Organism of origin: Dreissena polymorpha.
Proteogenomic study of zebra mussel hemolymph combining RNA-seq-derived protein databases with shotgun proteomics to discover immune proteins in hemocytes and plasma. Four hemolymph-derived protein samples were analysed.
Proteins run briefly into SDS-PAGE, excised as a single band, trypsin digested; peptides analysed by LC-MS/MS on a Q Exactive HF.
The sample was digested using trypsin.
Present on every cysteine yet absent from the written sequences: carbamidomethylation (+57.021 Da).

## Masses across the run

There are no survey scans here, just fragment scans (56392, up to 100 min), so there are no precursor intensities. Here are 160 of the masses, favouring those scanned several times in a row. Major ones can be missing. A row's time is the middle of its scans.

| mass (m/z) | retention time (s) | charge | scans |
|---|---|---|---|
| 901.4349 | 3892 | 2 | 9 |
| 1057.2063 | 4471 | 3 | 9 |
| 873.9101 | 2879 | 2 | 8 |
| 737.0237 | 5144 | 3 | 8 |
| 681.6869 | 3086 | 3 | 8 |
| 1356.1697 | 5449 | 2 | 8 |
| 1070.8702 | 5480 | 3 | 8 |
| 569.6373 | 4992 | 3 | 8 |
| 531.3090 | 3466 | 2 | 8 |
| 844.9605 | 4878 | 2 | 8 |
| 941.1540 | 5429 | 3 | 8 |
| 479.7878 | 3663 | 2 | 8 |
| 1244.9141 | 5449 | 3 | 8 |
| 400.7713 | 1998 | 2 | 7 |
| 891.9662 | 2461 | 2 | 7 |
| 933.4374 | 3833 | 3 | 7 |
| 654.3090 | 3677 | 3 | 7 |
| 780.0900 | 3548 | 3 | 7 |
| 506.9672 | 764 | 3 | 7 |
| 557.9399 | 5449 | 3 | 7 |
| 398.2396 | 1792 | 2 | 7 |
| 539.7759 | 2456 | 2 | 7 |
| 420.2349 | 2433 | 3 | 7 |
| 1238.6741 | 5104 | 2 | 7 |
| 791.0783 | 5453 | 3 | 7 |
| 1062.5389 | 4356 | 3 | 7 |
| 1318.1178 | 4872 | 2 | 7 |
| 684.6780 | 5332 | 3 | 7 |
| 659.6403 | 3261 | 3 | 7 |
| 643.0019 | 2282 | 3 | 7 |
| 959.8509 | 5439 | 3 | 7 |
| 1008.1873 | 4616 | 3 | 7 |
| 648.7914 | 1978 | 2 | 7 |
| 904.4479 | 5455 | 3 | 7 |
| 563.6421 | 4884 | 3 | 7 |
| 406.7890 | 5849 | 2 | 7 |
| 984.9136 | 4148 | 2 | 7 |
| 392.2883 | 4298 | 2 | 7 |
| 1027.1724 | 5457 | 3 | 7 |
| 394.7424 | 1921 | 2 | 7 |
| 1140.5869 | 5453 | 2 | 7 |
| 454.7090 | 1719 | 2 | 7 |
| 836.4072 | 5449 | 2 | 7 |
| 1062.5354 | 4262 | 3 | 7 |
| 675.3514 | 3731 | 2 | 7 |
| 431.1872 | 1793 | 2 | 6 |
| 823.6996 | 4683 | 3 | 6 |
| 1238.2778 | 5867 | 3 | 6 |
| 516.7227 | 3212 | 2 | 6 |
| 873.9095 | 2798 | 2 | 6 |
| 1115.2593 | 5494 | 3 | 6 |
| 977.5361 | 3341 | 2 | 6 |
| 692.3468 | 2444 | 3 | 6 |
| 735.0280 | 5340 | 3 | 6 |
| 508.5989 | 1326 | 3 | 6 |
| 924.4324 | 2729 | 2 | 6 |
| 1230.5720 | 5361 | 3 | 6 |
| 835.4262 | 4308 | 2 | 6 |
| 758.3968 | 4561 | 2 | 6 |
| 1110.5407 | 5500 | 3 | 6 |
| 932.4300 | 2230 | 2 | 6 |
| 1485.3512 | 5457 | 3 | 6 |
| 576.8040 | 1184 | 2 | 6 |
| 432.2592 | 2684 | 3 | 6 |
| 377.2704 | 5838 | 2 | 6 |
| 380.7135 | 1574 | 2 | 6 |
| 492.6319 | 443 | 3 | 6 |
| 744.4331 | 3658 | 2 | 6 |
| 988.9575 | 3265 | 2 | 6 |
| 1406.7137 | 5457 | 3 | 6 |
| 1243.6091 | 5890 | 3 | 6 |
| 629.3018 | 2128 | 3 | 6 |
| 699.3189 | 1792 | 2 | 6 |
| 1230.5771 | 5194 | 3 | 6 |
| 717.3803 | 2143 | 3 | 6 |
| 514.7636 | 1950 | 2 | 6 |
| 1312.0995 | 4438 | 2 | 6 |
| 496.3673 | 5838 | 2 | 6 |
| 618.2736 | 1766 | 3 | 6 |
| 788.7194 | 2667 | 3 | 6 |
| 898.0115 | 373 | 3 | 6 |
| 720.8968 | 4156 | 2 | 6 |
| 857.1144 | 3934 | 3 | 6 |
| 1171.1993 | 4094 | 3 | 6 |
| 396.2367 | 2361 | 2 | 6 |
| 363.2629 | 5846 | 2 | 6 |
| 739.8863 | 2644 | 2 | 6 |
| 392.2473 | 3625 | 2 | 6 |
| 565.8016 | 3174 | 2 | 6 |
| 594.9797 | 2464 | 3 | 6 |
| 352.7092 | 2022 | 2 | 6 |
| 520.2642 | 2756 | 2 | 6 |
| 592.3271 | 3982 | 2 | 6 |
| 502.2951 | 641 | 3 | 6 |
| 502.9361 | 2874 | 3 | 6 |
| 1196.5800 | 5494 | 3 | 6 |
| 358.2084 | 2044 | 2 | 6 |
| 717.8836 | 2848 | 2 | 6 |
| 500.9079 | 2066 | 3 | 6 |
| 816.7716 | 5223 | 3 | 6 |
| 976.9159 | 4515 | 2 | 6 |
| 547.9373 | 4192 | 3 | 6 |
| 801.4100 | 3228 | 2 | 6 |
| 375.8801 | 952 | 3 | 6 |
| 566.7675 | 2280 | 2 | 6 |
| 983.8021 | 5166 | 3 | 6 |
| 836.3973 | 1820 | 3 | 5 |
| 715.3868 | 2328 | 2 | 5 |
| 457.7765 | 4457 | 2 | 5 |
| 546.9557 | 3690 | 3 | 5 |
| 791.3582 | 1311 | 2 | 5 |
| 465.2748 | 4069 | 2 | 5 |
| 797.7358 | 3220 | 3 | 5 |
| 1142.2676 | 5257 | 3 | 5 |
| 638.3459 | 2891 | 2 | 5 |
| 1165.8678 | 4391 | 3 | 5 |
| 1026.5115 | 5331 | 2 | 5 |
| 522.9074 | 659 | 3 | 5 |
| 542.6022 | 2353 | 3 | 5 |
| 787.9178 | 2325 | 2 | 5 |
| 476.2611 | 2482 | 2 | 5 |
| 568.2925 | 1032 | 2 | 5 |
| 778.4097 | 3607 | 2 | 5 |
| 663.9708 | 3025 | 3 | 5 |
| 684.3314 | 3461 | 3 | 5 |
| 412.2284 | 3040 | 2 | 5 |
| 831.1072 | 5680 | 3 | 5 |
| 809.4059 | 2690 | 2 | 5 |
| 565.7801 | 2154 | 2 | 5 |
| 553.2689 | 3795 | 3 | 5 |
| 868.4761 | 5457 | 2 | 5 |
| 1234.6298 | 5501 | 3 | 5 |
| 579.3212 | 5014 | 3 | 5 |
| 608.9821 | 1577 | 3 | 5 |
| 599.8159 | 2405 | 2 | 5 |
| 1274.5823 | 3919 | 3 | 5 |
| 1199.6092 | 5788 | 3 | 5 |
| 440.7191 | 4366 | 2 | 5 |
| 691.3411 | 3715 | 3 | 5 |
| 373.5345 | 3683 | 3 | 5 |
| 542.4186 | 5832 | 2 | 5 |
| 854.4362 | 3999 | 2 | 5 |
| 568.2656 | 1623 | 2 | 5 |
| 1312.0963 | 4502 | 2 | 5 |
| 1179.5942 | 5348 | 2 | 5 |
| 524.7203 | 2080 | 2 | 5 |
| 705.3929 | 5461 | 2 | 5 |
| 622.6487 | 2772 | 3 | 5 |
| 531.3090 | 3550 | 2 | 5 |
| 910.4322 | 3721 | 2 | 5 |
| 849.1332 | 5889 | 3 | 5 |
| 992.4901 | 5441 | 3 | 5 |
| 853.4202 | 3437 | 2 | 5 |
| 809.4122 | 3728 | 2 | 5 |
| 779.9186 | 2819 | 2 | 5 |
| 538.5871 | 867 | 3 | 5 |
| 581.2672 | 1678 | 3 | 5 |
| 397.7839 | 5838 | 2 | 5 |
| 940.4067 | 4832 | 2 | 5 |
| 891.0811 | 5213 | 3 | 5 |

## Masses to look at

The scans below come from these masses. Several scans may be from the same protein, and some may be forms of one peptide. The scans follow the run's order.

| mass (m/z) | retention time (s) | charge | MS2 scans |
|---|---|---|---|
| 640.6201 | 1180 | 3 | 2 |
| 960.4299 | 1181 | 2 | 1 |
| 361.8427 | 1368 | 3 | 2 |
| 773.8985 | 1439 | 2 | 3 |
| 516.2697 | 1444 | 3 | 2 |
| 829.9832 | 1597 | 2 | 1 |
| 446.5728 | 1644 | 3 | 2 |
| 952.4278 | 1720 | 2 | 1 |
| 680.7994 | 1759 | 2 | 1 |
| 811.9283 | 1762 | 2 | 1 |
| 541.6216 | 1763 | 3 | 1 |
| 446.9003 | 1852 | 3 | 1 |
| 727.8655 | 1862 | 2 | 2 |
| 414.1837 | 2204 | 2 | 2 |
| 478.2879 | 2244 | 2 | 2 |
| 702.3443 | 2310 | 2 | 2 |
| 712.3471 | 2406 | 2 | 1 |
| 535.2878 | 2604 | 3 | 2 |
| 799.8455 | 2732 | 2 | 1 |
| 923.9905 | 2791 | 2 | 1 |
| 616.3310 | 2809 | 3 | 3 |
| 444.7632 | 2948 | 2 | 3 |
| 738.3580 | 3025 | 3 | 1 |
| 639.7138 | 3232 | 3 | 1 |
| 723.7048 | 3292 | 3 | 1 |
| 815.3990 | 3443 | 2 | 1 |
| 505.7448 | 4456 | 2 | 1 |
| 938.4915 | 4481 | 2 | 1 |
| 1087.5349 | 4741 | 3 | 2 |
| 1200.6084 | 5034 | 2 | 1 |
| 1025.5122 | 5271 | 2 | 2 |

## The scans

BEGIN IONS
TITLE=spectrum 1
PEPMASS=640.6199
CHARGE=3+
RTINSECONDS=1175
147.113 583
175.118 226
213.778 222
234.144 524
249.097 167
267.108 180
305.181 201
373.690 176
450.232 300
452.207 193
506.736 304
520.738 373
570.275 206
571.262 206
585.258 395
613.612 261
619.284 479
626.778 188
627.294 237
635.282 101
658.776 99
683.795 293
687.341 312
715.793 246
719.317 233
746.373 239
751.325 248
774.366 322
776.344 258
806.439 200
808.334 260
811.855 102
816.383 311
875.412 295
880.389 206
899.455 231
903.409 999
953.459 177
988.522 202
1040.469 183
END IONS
Likeliest peptide: HRFEGFEHEM(+15.99)NANASK
Confidence in the match: confident, 99%
Matched peaks:
y1 147.11
y2 234.14
internal EH-H2O 249.10
internal EH 267.11
y3 305.18
b7^2+ 452.21
b8^2+ 520.74
b4 570.28
b9^2+ 585.26
precursor-CH4SO^3+ 619.28
b5 627.29
b10^2+ 658.78
y7-CH4SO 687.34
b11^2+ 715.79
a6 746.37
b12^2+ 751.33
b6 774.37
b13^2+ 808.33
y8-CH4SO 816.38
a7 875.41
y8 880.39
b7 903.41
b8 1040.47

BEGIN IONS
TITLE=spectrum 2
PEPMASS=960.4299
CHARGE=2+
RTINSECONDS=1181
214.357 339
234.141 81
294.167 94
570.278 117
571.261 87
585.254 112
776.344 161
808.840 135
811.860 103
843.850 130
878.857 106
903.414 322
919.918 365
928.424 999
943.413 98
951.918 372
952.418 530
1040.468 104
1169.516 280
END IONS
Same neutral mass as scan 1, in a different charge state and at about the same time. The peaks in common include scan 1's b4, b7, b8, b9^2+ and y2.
Likeliest peptide: HRFEGFEHEM(+15.99)NANASK
Confidence in the match: probable, 90%
Matched peaks:
y2 234.14
b2 294.17
b4 570.28
b9^2+ 585.25
b14^2+ 843.85
b15-NH3^2+ 878.86
b7 903.41
precursor-CH4SO^2+ 928.42
precursor-NH3^2+ 951.92
precursor-NH3^2+ iso1 952.42
b8 1040.47
b9 1169.52

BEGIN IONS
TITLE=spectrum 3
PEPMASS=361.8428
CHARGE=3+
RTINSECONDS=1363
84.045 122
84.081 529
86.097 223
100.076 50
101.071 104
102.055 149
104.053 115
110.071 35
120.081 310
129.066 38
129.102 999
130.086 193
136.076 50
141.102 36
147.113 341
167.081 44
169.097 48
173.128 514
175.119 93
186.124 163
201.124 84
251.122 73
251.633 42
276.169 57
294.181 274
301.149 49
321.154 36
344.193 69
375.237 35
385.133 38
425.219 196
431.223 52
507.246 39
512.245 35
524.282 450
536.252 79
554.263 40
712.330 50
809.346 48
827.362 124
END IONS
Likeliest peptide: AGKDGTEMFK
Confidence in the match: confident, 99%
Matched peaks:
Imm-E-H2O 84.05
Imm-K-NH3 84.08
a2 101.07
Imm-E 102.06
Imm-M 104.05
b3-H2O^2+ 120.08
b2 129.07
y1-H2O 129.10
y1-NH3 130.09
y1 147.11
y2-H2O 276.17
y2 294.18
internal GKD 301.15
y3 425.22
b6-H2O 512.25
y4-H2O 536.25
y4 554.26
y6 712.33
y7-H2O 809.35
y7 827.36

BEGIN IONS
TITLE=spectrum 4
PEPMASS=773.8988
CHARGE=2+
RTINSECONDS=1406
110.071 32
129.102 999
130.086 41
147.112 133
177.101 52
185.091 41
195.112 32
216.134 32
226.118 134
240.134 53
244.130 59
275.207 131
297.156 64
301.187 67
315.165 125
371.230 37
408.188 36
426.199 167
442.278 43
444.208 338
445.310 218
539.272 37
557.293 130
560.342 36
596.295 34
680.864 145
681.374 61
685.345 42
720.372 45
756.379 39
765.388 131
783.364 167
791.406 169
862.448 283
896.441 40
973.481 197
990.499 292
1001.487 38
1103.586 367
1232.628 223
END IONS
Likeliest peptide: ADKEIQAACDGLKK
Confidence in the match: confident, 99%
Matched peaks:
y1-H2O 129.10
y1-NH3 130.09
y1 147.11
internal DK-CO 216.13
internal DK 244.13
y2 275.21
b3-H2O 297.16
b3 315.17
internal KEI 371.23
b4-H2O 426.20
b4 444.21
y4 445.31
b5 557.29
y5 560.34
y12^2+ 680.86
b6 685.35
y6 720.37
b7 756.38
precursor-NH3^2+ 765.39
y7 791.41
y8 862.45
y9-NH3 973.48
y9 990.50
y10 1103.59
y11 1232.63

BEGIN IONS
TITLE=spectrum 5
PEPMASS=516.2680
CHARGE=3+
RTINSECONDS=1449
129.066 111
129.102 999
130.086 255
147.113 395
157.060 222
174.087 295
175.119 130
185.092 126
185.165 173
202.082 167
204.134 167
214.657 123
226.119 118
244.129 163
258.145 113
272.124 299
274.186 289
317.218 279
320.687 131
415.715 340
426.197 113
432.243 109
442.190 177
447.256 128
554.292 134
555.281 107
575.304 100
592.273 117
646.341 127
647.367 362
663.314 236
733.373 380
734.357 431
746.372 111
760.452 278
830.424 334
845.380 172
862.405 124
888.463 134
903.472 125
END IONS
Likeliest peptide: KADKEIQAACDGLK
Confidence in the match: confident, 98%
Matched peaks:
y1-H2O 129.10
y1-NH3 130.09
y1 147.11
y3 317.22
y4 432.24
b5-H2O 554.29
b5-NH3 555.28
y5 592.27
y6 663.31
y7 734.36
y8-NH3 845.38
y8 862.41

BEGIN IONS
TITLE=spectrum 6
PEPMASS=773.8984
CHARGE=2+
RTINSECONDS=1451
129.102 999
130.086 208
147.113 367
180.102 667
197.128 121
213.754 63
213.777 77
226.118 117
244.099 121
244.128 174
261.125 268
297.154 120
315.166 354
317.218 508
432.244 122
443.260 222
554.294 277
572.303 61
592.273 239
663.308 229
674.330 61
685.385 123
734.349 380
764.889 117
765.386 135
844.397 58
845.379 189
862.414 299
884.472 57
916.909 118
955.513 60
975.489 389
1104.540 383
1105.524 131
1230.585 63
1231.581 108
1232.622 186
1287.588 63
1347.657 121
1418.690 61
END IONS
The same neutral mass as scan 5, in a different charge state and at about the same time. The peaks in common include that scan's y1, y3, y4, y5, y6, y7 and y8.
Likeliest peptide: KADKEIQAACDGLK
Confidence in the match: confident, 99%
Matched peaks:
y1-H2O 129.10
y1-NH3 130.09
y1 147.11
internal DK 244.13
b3-H2O 297.15
b3 315.17
y3 317.22
y4 432.24
b4 443.26
b5-H2O 554.29
b5 572.30
y5 592.27
y6 663.31
y12^2+ 674.33
b6 685.39
y7 734.35
precursor-H2O^2+ 764.89
precursor-NH3^2+ 765.39
y8-H2O 844.40
y8-NH3 845.38
y8 862.41
b8 884.47
b9 955.51
y9 975.49
y10 1104.54
b11 1230.59
y11 1232.62
b12 1287.59
y12 1347.66
y13 1418.69

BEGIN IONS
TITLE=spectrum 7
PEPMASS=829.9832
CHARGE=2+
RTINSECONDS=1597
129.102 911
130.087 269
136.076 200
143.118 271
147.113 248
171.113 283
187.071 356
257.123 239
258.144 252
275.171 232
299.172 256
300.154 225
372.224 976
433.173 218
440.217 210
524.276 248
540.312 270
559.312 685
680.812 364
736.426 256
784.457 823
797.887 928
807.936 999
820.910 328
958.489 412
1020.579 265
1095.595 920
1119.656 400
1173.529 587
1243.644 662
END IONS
Likeliest peptide: AVQQIVVHPKPVSEK
Confidence in the match: confident, 99%
Matched peaks:
y1-H2O 129.10
y1-NH3 130.09
a2 143.12
y1 147.11
b2 171.11
y2-H2O 258.14
b3 299.17
b5 540.31
y5 559.31
y13-NH3^2+ 736.43
y7 784.46
y9 1020.58
y10 1119.66

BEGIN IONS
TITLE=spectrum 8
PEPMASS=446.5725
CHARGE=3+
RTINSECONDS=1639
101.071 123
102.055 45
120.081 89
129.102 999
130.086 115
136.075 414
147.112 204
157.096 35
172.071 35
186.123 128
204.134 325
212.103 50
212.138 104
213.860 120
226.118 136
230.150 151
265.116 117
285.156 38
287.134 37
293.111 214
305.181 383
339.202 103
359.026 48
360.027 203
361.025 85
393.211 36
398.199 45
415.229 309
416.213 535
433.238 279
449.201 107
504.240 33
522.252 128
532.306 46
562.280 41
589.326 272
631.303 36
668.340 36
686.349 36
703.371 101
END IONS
Likeliest peptide: TKYELNGVQTGK
Confidence in the match: confident, 99%
Matched peaks:
Imm-Q 101.07
Imm-E 102.06
y1-H2O 129.10
y1-NH3 130.09
Imm-Y 136.08
y1 147.11
internal GV 157.10
internal NG 172.07
y2-H2O 186.12
y2 204.13
b2-H2O 212.14
b2 230.15
internal YE-CO 265.12
internal LNG 285.16
internal QTG 287.13
internal YE 293.11
y3 305.18
b3 393.21
y4-H2O 415.23
y4-NH3 416.21
y4 433.24
b4-H2O 504.24
b4 522.25
y5 532.31
y6 589.33
y7-NH3 686.35
y7 703.37

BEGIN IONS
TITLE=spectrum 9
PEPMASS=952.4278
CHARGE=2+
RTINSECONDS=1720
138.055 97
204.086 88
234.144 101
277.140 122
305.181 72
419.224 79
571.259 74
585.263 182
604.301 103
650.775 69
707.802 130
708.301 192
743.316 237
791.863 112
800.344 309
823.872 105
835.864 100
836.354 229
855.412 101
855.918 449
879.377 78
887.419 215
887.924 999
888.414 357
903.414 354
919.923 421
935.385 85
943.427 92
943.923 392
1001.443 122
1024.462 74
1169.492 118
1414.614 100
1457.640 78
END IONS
Against scan 1, this peptide measures about 16.00 Da lighter. Recurring here: that scan's b7, b9^2+, y2 and y3. Shifted by that mass, divided by the ion's charge: that scan's b10^2+ to 650.78, b11^2+ to 707.80, b12^2+ to 743.32, b13^2+ to 800.34.
Likeliest peptide: HRFEGFEHEMNANASK
Confidence in the match: confident, 99%
Matched peaks:
y2 234.14
b2-NH3 277.14
y3 305.18
y4 419.22
b9^2+ 585.26
y6 604.30
b10^2+ 650.78
b11^2+ 707.80
b11^2+ iso1 708.30
b12^2+ 743.32
b13^2+ 800.34
b14^2+ 835.86
b15^2+ 879.38
b7 903.41
precursor-H2O^2+ 943.43
precursor-NH3^2+ 943.92
y9 1001.44
b9 1169.49
b11 1414.61

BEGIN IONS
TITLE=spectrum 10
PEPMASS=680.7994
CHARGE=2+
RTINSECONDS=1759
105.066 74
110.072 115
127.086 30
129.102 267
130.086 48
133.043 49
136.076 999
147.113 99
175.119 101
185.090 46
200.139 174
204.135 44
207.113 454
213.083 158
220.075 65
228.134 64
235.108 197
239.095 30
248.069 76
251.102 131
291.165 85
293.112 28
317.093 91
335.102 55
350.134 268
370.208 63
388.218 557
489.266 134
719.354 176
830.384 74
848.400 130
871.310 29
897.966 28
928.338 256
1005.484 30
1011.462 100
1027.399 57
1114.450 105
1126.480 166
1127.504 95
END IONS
Likeliest peptide: YADYETETPSGK
Confidence in the match: confident, 99%
Matched peaks:
y1-H2O 129.10
y1-NH3 130.09
Imm-Y 136.08
y1 147.11
internal PS 185.09
y2 204.14
a2 207.11
b2 235.11
y3 291.17
internal YE 293.11
b3 350.13
y4-H2O 370.21
y4 388.22
y5 489.27
y7 719.35
y8-H2O 830.38
y8 848.40
y9 1011.46
y10 1126.48

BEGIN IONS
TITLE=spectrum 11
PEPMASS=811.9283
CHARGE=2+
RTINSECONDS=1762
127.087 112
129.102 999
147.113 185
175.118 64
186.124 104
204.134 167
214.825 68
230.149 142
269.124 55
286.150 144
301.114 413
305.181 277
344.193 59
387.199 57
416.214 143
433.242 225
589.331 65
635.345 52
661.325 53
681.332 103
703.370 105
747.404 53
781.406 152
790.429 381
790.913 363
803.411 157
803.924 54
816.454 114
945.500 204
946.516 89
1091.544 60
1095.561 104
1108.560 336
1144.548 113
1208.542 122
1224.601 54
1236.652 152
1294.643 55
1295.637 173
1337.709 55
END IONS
Relative to scan 8, the neutral mass is about 285.15 Da heavier. The peaks in common include scan 8's y1, y2, y3, y4, y6 and y7.
Likeliest peptide: GGK(+43.01)TKYELNGVQTGK
Confidence in the match: likely, 65%
Close rivals: (+43.01)-GGKTKYELNGVQTGK - unlikely, 25%
Matched peaks (first sequence):
y1-H2O 129.10
y1 147.11
y2-H2O 186.12
y2 204.13
internal TK 230.15
b3-NH3 269.12
b3 286.15
y3 305.18
b4 387.20
y4-NH3 416.21
y4 433.24
y6 589.33
b6-NH3 661.33
y7 703.37
precursor-NH3^2+ 803.41
y8 816.45
y9 945.50
b10 1091.54
y10 1108.56
y11 1236.65
y12 1337.71

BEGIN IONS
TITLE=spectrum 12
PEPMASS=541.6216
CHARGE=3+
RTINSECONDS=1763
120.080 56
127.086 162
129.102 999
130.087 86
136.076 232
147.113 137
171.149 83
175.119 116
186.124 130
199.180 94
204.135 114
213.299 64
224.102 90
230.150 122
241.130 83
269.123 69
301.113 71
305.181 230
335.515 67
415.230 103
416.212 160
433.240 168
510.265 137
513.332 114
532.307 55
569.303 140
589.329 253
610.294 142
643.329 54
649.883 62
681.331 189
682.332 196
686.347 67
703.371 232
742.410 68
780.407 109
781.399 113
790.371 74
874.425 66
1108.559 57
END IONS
Against scan 8, this peptide measures about 285.15 Da heavier. Recurring here: scan 8's y1, y2, y3, y4, y5, y6 and y7.
Likeliest peptide: GGK(+43.01)TKYELNGVQTGK
Confidence in the match: likely, 65%
Close rivals: GGKTK(+43.01)YELNGVQTGK - unlikely, 15%; (+43.01)-GGKTKYELNGVQTGK - unlikely, 10%
Matched peaks (first sequence):
y1-H2O 129.10
y1-NH3 130.09
Imm-Y 136.08
y1 147.11
y2-H2O 186.12
y2 204.14
b3-NH3 269.12
y3 305.18
y4-H2O 415.23
y4-NH3 416.21
y4 433.24
y5 532.31
y6 589.33
y7-NH3 686.35
y7 703.37
b7-NH3 790.37
y10 1108.56

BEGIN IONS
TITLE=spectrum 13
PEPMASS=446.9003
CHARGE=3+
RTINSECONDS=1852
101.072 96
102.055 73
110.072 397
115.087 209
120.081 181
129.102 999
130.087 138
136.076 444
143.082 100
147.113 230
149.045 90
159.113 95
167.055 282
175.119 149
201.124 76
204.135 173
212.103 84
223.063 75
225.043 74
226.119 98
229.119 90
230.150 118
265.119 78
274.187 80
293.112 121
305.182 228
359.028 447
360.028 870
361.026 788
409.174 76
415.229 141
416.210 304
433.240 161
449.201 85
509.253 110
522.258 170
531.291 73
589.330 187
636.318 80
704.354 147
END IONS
Compared with scan 8, the neutral mass is about 0.98 Da heavier. Recurring here: that scan's b2, b4, y1, y2, y3, y4 and y6. Shifted by that mass: scan 8's y7 to 704.35.
Likeliest peptide: TKYELN(+0.98)GVQTGK
Confidence in the match: confident, 98%
Matched peaks:
Imm-Q 101.07
Imm-E 102.06
y1-H2O 129.10
y1-NH3 130.09
Imm-Y 136.08
y1 147.11
y2 204.14
b2 230.15
y3 305.18
y4-H2O 415.23
y4-NH3 416.21
y4 433.24
b9-NH3^2+ 509.25
b4 522.26
y6 589.33
y7 704.35

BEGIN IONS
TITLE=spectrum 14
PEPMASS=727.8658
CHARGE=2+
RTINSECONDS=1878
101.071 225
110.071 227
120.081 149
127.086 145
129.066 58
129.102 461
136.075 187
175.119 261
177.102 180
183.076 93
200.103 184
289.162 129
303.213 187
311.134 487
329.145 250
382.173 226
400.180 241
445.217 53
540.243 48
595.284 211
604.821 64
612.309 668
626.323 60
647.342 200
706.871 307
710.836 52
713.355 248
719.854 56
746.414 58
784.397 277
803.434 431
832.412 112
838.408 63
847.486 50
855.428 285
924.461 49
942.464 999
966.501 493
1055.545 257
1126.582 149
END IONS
Likeliest peptide: EAQAISAATPPENR
Confidence in the match: confident, 99%
Matched peaks:
Imm-Q 101.07
y1 175.12
b2-H2O 183.08
internal AQ 200.10
y2 289.16
b3-H2O 311.13
b3 329.15
b4-H2O 382.17
b4 400.18
y5-NH3 595.28
y5 612.31
y6 713.36
y7 784.40
y8-NH3 838.41
y8 855.43
y9-H2O 924.46
y9 942.46
y10 1055.55
y11 1126.58

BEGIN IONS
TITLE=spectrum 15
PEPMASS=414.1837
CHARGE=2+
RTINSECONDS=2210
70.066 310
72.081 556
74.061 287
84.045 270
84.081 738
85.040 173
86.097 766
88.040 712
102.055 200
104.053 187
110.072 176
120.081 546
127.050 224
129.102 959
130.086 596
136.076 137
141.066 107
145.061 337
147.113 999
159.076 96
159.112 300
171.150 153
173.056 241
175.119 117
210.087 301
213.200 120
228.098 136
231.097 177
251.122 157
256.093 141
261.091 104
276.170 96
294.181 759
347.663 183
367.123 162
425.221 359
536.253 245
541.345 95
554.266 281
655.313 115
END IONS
Relative to scan 3, the neutral mass is about 256.15 Da lighter. Recurring here: that scan's y1, y2, y3 and y4.
Likeliest peptide: DGTEMFK
Confidence in the match: confident, 99%
Matched peaks:
Imm-T 74.06
Imm-E-H2O 84.05
Imm-K-NH3 84.08
a1 88.04
Imm-E 102.06
Imm-M 104.05
Imm-F 120.08
y1-H2O 129.10
y1-NH3 130.09
internal GT-H2O 141.07
a2 145.06
y1 147.11
internal GT 159.08
b2 173.06
internal TE 231.10
b3-H2O 256.09
internal EM 261.09
y2-H2O 276.17
y2 294.18
y6-H2O^2+ 347.66
y3 425.22
y4-H2O 536.25
y4 554.27
y5 655.31

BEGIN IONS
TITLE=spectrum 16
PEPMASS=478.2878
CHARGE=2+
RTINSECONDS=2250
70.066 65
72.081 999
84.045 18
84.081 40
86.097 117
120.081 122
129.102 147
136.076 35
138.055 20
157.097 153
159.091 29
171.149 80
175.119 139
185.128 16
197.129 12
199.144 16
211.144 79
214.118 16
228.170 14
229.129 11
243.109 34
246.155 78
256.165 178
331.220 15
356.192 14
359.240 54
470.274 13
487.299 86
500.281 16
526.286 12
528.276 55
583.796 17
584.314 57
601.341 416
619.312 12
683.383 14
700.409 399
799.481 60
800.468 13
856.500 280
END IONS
Likeliest peptide: VGVVNQLAR
Confidence in the match: confident, 99%
Matched peaks:
Imm-V 72.08
Imm-Q-NH3 84.05
Imm-L/I 86.10
a2 129.10
b2 157.10
internal VV-CO 171.15
y1 175.12
internal LA 185.13
internal VV 199.14
internal VN 214.12
a3 228.17
y2-NH3 229.13
internal NQ 243.11
y2 246.16
b3 256.17
internal NQL 356.19
y3 359.24
y4-NH3 470.27
y4 487.30
y5-NH3 584.31
y5 601.34
y6-NH3 683.38
y6 700.41
y7 799.48
y8 856.50

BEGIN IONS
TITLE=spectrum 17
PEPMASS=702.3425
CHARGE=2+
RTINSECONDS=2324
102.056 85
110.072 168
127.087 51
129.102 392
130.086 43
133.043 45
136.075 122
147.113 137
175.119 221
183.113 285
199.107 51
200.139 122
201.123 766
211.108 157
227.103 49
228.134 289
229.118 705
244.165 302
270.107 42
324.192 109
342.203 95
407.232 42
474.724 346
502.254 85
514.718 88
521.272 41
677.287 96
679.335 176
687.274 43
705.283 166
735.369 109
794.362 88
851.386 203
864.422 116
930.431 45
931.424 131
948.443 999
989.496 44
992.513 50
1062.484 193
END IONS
Likeliest peptide: EVINPGDGTNYPK
Confidence in the match: confident, 99%
Matched peaks:
a1 102.06
y1-H2O 129.10
y1-NH3 130.09
Imm-Y 136.08
y1 147.11
internal IN-CO 200.14
a2 201.12
b2-H2O 211.11
internal IN 228.13
b2 229.12
y2 244.17
internal PGD 270.11
b3-H2O 324.19
b3 342.20
y3 407.23
y9^2+ 474.72
y4 521.27
y6 679.34
y7 794.36
y8 851.39
y9-H2O 930.43
y9-NH3 931.42
y9 948.44
y10 1062.48

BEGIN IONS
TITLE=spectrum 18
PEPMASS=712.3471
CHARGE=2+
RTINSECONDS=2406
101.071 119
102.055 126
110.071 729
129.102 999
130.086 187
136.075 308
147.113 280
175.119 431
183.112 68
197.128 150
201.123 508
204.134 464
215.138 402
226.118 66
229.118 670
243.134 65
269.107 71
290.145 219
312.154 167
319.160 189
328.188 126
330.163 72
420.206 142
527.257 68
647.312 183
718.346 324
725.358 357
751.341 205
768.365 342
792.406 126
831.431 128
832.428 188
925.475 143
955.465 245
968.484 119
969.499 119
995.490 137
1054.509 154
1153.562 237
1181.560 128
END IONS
Likeliest peptide: LSMHYTGTLTN(+0.98)GK
Confidence in the match: confident, 99%
Matched peaks:
Imm-H 110.07
y1-H2O 129.10
y1-NH3 130.09
Imm-Y 136.08
y1 147.11
b2-H2O 183.11
b2 201.12
y2 204.13
internal LTN(+0.98)-H2O 312.15
y3 319.16
internal LTN(+0.98) 330.16
y4 420.21
y8 792.41
y9 955.47

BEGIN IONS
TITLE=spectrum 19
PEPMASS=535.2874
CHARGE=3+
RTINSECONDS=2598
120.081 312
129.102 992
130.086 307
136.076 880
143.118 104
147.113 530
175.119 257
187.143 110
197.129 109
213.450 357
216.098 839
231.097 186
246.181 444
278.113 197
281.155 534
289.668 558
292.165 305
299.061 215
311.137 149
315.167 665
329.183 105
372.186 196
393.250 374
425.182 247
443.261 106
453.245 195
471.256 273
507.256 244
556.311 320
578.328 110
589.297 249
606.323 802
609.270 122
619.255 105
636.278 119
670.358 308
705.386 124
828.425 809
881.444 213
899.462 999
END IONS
Likeliest peptide: YKSQVVAGTNYFVK
Confidence in the match: confident, 99%
Matched peaks:
Imm-F 120.08
y1-H2O 129.10
y1-NH3 130.09
Imm-Y 136.08
y1 147.11
y3^2+ 197.13
internal SQ 216.10
y2 246.18
internal NY 278.11
b2 292.17
internal YF 311.14
internal SQV 315.17
internal VAGT 329.18
y3 393.25
internal NYF 425.18
internal KSQV 443.26
b4 507.26
y4 556.31
a5 578.33
b5-NH3 589.30
b5 606.32
y5 670.36
b6 705.39
y7 828.43
y8-H2O 881.44
y8 899.46

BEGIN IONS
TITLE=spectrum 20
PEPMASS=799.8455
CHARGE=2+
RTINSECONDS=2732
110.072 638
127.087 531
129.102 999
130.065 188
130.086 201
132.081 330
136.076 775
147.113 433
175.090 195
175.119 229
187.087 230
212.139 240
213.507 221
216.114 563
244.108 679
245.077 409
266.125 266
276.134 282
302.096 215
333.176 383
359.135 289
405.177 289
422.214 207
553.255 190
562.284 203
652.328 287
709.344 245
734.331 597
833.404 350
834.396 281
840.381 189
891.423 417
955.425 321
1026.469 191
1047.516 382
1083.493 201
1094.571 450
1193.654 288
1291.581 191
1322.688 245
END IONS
Likeliest peptide: GWDEGVM(+15.99)QM(+15.99)SLGEK
Confidence in the match: probable, 90%
Matched peaks:
y1-H2O 129.10
y1-NH3 130.09
y1 147.11
a2 216.11
b2 244.11
y3 333.18
b3 359.14
internal M(+15.99)SLG 405.18
y8-CH4SO 891.42
y8 955.43
y10-CH4SO 1047.52
y12-CH4SO 1291.58

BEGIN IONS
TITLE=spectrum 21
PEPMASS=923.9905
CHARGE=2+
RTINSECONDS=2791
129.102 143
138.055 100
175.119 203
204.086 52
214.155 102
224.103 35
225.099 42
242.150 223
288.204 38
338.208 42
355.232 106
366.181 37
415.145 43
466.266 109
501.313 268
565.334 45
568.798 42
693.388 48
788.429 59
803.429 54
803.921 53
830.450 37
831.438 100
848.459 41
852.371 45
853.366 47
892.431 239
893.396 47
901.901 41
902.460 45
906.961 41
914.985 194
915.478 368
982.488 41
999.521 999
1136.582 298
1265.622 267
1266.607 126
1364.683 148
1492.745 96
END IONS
Likeliest peptide: QLLQVEHPNATDVVQR
Confidence in the match: confident, 99%
Matched peaks:
y1 175.12
a2 214.16
b2 242.15
b3-NH3 338.21
b3 355.23
b4-NH3 466.27
y4 501.31
b5-NH3 565.33
y10^2+ 568.80
b6-H2O 693.39
y7 788.43
y14^2+ 803.43
b7-H2O 830.45
b7-NH3 831.44
b7 848.46
y8 902.46
precursor-H2O^2+ 914.99
precursor-NH3^2+ 915.48
y9-NH3 982.49
y9 999.52
y10 1136.58
y11 1265.62
y12 1364.68
y13 1492.75

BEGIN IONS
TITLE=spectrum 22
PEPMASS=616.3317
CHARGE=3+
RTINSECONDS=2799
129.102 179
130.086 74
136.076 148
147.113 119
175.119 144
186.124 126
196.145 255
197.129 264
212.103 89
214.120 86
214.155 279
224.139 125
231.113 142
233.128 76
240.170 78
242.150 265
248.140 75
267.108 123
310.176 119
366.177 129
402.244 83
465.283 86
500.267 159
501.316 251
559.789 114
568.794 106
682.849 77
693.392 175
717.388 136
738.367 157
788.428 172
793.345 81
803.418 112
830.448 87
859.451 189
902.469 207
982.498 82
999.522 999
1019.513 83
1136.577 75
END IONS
The same neutral mass as scan 21, in a different charge state and at about the same time. Recurring here: scan 21's y1, y4, y7, y8, y9, y10, y10^2+ and y14^2+.
Likeliest peptide: QLLQVEHPNATDVVQR
Confidence in the match: confident, 99%
Matched peaks:
y1 175.12
internal PN 212.10
a2 214.16
b2-H2O 224.14
b2 242.15
internal EH 267.11
internal VEH 366.18
y3 402.24
b4-H2O 465.28
y9^2+ 500.27
y4 501.32
y10-H2O^2+ 559.79
y10^2+ 568.79
y12^2+ 682.85
b6-H2O 693.39
y6 717.39
y13-NH3^2+ 738.37
y7 788.43
y14^2+ 803.42
b7-H2O 830.45
y8 902.47
y9-NH3 982.50
y9 999.52
y10 1136.58

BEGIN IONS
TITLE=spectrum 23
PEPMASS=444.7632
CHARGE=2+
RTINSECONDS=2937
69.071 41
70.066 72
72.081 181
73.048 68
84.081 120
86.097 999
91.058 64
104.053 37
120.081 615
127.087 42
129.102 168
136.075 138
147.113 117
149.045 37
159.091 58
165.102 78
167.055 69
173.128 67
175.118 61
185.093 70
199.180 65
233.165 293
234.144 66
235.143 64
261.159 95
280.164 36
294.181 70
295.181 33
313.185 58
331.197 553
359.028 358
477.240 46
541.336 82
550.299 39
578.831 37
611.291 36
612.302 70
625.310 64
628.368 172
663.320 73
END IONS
Likeliest peptide: IFSPLPSK
Confidence in the match: confident, 99%
Matched peaks:
Imm-P 70.07
Imm-K-NH3 84.08
Imm-L/I 86.10
Imm-F 120.08
y1-H2O 129.10
y1 147.11
internal SP 185.09
a2 233.17
y2 234.14
b2 261.16
y3-H2O 313.19
y3 331.20
y5 541.34
y6 628.37

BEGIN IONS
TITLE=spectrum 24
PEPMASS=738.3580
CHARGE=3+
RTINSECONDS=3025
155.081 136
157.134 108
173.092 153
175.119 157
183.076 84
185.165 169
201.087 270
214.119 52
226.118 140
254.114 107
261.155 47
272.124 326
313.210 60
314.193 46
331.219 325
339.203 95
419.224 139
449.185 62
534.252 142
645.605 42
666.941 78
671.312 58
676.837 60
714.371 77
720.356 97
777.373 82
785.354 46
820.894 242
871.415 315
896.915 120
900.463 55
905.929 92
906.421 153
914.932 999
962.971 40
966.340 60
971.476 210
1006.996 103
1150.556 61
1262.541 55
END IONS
Likeliest peptide: EAAISTSNSGQSYSVWVDRR
Confidence in the match: likely, 75%
Close rivals: none of these - unlikely, 25%
Matched peaks:
a2 173.09
y1 175.12
b2-H2O 183.08
b2 201.09
b3-H2O 254.11
b3 272.12
y2-H2O 313.21
y2-NH3 314.19
y2 331.22
y11^2+ 676.84
y5-NH3 714.37
y12^2+ 720.36
y13^2+ 777.37
y14^2+ 820.89
y15^2+ 871.42
y7-NH3 900.46
y16-H2O^2+ 905.93
y16-NH3^2+ 906.42
y16^2+ 914.93
y17-NH3^2+ 962.97
y17^2+ 971.48
y18^2+ 1007.00
y9-NH3 1150.56

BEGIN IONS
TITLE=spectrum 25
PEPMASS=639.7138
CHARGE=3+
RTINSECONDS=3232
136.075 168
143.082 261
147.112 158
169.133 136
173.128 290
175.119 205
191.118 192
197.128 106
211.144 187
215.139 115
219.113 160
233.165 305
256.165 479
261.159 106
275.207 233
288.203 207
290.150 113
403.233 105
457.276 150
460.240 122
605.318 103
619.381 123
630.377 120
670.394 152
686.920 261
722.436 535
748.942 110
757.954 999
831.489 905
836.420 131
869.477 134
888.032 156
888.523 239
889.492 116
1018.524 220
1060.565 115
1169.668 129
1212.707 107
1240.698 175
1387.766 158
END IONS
Likeliest peptide: no reliable match

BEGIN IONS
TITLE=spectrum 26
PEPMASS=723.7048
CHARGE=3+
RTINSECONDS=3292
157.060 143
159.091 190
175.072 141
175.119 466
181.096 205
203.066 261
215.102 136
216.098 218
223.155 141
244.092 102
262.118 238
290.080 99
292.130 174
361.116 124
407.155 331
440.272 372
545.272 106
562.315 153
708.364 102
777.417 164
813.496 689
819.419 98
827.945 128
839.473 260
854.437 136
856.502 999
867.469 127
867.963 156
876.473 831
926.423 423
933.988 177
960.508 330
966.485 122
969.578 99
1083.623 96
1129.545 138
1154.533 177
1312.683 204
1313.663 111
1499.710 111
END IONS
Likeliest peptide: SDVDPTTLTDRLEGLDHKR as its M+1 isotope
Confidence in the match: confident, 99%
Matched peaks:
a2 175.07
y1 175.12
b2 203.07
y3 440.27
y9^2+ 562.32
y13^2+ 777.42
y14^2+ 827.95
y15-H2O^2+ 867.47
y15-NH3^2+ 867.96
y15^2+ 876.47
y16^2+ 933.99

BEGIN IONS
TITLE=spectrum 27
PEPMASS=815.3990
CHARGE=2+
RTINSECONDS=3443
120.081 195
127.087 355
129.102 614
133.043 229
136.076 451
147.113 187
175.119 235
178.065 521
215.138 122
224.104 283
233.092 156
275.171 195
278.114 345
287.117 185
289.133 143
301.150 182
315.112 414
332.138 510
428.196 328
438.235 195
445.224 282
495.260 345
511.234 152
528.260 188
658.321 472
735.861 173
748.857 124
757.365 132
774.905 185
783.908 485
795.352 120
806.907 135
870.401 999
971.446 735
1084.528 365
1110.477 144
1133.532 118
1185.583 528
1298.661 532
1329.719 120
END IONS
Likeliest peptide: CK(+43.01)LTITPDYGYGAK
Confidence in the match: probable, 90%
Matched peaks:
y1-H2O 129.10
a1 133.04
Imm-Y 136.08
y1 147.11
internal LT 215.14
y3 275.17
internal GYG 278.11
b2-NH3 315.11
b2 332.14
b3-NH3 428.20
y4 438.24
b3 445.22
y5 495.26
b4-H2O 528.26
y6 658.32
y8 870.40
y9 971.45
y10 1084.53
y11 1185.58
y12 1298.66

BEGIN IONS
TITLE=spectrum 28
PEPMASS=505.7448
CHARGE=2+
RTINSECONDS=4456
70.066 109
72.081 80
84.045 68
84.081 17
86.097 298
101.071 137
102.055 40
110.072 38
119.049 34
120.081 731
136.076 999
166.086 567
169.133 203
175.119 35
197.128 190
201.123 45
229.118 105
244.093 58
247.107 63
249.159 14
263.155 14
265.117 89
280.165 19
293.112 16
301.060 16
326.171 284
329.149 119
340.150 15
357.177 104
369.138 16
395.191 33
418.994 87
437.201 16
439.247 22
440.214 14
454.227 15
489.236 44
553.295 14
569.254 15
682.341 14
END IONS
Likeliest peptide: IDQPVEYF
Confidence in the match: confident, 99%
Matched peaks:
Imm-P 70.07
Imm-V 72.08
Imm-E-H2O 84.05
Imm-L/I 86.10
Imm-Q 101.07
Imm-E 102.06
Imm-F 120.08
Imm-Y 136.08
y1 166.09
internal PV-CO 169.13
internal PV 197.13
a2 201.12
b2 229.12
internal DQ 244.09
internal EY-CO 265.12
internal EY 293.11
internal PVE 326.17
y2 329.15
b3-NH3 340.15
b3 357.18
b4-NH3 437.20
internal DQPV 440.21
b4 454.23
internal PVEY 489.24
b5 553.30
b6 682.34

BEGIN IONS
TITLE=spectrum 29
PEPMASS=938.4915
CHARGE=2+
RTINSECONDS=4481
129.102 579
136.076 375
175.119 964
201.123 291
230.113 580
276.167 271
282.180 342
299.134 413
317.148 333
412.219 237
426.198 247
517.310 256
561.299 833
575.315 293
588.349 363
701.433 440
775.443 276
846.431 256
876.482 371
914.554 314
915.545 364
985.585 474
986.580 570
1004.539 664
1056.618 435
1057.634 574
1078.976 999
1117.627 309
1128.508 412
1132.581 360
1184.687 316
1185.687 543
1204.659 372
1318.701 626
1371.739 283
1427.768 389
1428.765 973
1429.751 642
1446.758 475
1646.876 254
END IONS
Likeliest peptide: TQSIQNSIQTSISALER
Confidence in the match: confident, 99%
Matched peaks:
y1 175.12
internal SI 201.12
b2 230.11
b3-H2O 299.13
b3 317.15
b4-H2O 412.22
y5 575.32
y7 775.44
y8 876.48
y9 1004.54
y10 1117.63
y11 1204.66
y12 1318.70
y13-H2O 1428.77
y13 1446.76
y15 1646.88

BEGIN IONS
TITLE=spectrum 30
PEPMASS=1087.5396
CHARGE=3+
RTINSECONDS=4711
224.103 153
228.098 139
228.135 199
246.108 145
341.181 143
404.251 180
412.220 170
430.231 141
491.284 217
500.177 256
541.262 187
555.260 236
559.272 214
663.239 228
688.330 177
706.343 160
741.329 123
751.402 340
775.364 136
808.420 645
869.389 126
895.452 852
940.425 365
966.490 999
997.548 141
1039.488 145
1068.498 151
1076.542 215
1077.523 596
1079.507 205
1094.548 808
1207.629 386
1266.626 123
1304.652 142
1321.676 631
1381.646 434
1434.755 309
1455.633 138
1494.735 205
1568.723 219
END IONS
Likeliest peptide: no reliable match

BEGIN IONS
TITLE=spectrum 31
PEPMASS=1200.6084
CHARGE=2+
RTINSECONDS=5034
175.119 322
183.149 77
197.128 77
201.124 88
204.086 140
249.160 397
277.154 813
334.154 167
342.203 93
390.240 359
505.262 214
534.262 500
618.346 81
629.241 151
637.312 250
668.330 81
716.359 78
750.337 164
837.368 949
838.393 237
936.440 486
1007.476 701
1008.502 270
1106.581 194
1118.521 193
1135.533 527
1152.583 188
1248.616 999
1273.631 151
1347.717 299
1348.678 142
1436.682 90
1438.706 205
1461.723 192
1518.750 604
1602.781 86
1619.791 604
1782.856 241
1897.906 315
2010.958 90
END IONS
Likeliest peptide: IYLLDYTGNVLQAVSTDTNGSR
Confidence in the match: confident, 99%
Matched peaks:
y1 175.12
a2 249.16
b2 277.15
internal LLD 342.20
b3 390.24
internal YLLD 505.26
y5 534.26
b5 618.35
y7 750.34
y8 837.37
y9 936.44
y10 1007.48
y11 1135.53
b10 1152.58
y12 1248.62
y14 1461.72
y15 1518.75
y16-NH3 1602.78
y16 1619.79
y17 1782.86
y18 1897.91
y19 2010.96

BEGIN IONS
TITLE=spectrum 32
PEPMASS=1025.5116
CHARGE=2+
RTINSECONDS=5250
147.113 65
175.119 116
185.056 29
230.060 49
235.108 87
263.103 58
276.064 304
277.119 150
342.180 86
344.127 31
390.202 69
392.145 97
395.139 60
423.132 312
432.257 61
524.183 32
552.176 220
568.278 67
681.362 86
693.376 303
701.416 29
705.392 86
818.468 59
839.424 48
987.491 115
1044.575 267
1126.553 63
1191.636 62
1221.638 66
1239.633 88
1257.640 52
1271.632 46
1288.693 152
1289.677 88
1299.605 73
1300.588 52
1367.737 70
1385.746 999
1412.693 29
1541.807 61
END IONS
Likeliest peptide: CDFELPPFPEIGTWTIK
Confidence in the match: probable, 90%
Matched peaks:
y1 147.11
internal DF-CO 235.11
internal DF 263.10
b2 276.06
internal FE 277.12
internal PPF 342.18
internal FEL 390.20
internal DFE 392.15
a3 395.14
b3 423.13
a4 524.18
b4 552.18
internal PPFPE 568.28
internal PPFPEI 681.36
y12^2+ 693.38
y6 705.39
y9 1044.58
y10 1191.64
y11 1288.69
y12-H2O 1367.74
y12 1385.75

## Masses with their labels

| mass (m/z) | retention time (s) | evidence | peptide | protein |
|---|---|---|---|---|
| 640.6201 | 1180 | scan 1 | HRFEGFEHEM(+15.99)NANASK | Uncharacterized protein (A0A9D4LF77) |
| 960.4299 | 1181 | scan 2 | HRFEGFEHEM(+15.99)NANASK | Uncharacterized protein (A0A9D4LF77) |
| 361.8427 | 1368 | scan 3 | AGKDGTEMFK | Cystatin domain-containing protein (A0A9D4CI23) |
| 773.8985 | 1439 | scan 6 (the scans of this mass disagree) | KADKEIQAACDGLK | Cystatin domain-containing protein (A0A9D4CI23) |
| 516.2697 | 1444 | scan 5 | KADKEIQAACDGLK | Cystatin domain-containing protein (A0A9D4CI23) |
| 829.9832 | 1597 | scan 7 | AVQQIVVHPKPVSEK | Uncharacterized protein (A0A9D4GY80) |
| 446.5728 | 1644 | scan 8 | TKYELNGVQTGK | Cystatin domain-containing protein (A0A9D4CI23) |
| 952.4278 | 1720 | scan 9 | HRFEGFEHEMNANASK | Uncharacterized protein (A0A9D4LF77) |
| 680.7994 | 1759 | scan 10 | YADYETETPSGK | Uncharacterized protein (A0A9D4GY80) |
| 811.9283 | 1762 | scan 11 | GGK(+43.01)TKYELNGVQTGK (site uncertain) | Cystatin domain-containing protein (A0A9D4CI23) |
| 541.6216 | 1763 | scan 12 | GGK(+43.01)TKYELNGVQTGK (site uncertain) | Cystatin domain-containing protein (A0A9D4CI23) |
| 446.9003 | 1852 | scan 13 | TKYELN(+0.98)GVQTGK | Cystatin domain-containing protein (A0A9D4CI23) |
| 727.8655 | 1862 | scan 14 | EAQAISAATPPENR | Uncharacterized protein (A0A9D4GY80) |
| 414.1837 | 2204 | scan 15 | DGTEMFK | Cystatin domain-containing protein (A0A9D4CI23) |
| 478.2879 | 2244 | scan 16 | VGVVNQLAR | Uncharacterized protein (A0A9D4LF77) |
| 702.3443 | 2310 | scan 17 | EVINPGDGTNYPK | a variant or close relative of peptidylprolyl isomerase (A0A9D4EAW6) |
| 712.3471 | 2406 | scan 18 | LSMHYTGTLTN(+0.98)GK | peptidylprolyl isomerase (A0A9D4EAW6) |
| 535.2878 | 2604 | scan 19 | YKSQVVAGTNYFVK | Cystatin domain-containing protein (A0A9D4CI23) |
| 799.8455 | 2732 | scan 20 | GWDEGVM(+15.99)QM(+15.99)SLGEK | peptidylprolyl isomerase (A0A9D4EAW6) |
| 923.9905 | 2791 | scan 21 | QLLQVEHPNATDVVQR | Uncharacterized protein (A0A9D4LF77) |
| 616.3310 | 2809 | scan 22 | QLLQVEHPNATDVVQR | Uncharacterized protein (A0A9D4LF77) |
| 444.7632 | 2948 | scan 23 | IFSPLPSK | Cystatin domain-containing protein (A0A9D4CI23) |
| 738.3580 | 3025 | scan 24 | EAAISTSNSGQSYSVWVDRR (uncertain) | - |
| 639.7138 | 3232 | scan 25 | not assigned | - |
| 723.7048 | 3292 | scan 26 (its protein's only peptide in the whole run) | SDVDPTTLTDRLEGLDHKR as its M+1 isotope | Protein phosphatase inhibitor 2 (A0A9D4MY01) (rests on one peptide) |
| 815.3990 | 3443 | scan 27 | CK(+43.01)LTITPDYGYGAK | peptidylprolyl isomerase (A0A9D4EAW6) |
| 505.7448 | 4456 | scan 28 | IDQPVEYF | Cystatin domain-containing protein (A0A9D4CI23) |
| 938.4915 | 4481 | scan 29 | TQSIQNSIQTSISALER | NTR domain-containing protein (A0A9D4E2J1) |
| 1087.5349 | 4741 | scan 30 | not assigned | - |
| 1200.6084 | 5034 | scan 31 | IYLLDYTGNVLQAVSTDTNGSR | Uncharacterized protein (A0A9D4GY80) |
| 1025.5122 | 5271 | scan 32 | CDFELPPFPEIGTWTIK | NTR domain-containing protein (A0A9D4E2J1) |

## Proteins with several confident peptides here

- Scans 1, 2, 9, 16, 21 and 22: 3 peptides of Uncharacterized protein (DPMN_099617, A0A9D4LF77). These scans cover residues 15-55 of its 67 residues.
- Scans 3, 4, 5, 6, 8, 11, 12, 13, 15, 19, 23 and 28: 9 peptides of Cystatin domain-containing protein (DPMN_051146, A0A9D4CI23). These scans cover residues 14-28, 34-43, 47-60, 74-96 and 98-105 of its 105 residues.
- Scans 7, 10, 14 and 31: 4 peptides of Uncharacterized protein (DPMN_125413, A0A9D4GY80). These scans cover residues 263-274, 350-363, 594-615 and 837-851 of its 1196 residues.
- Scans 17, 18, 20 and 27: 4 peptides of peptidylprolyl isomerase (DPMN_176995, A0A9D4EAW6) or of its close relatives.
- Scans 29 and 32: 2 peptides of NTR domain-containing protein (DPMN_172131, A0A9D4E2J1). These scans cover residues 195-211 and 1179-1195 of its 1747 residues.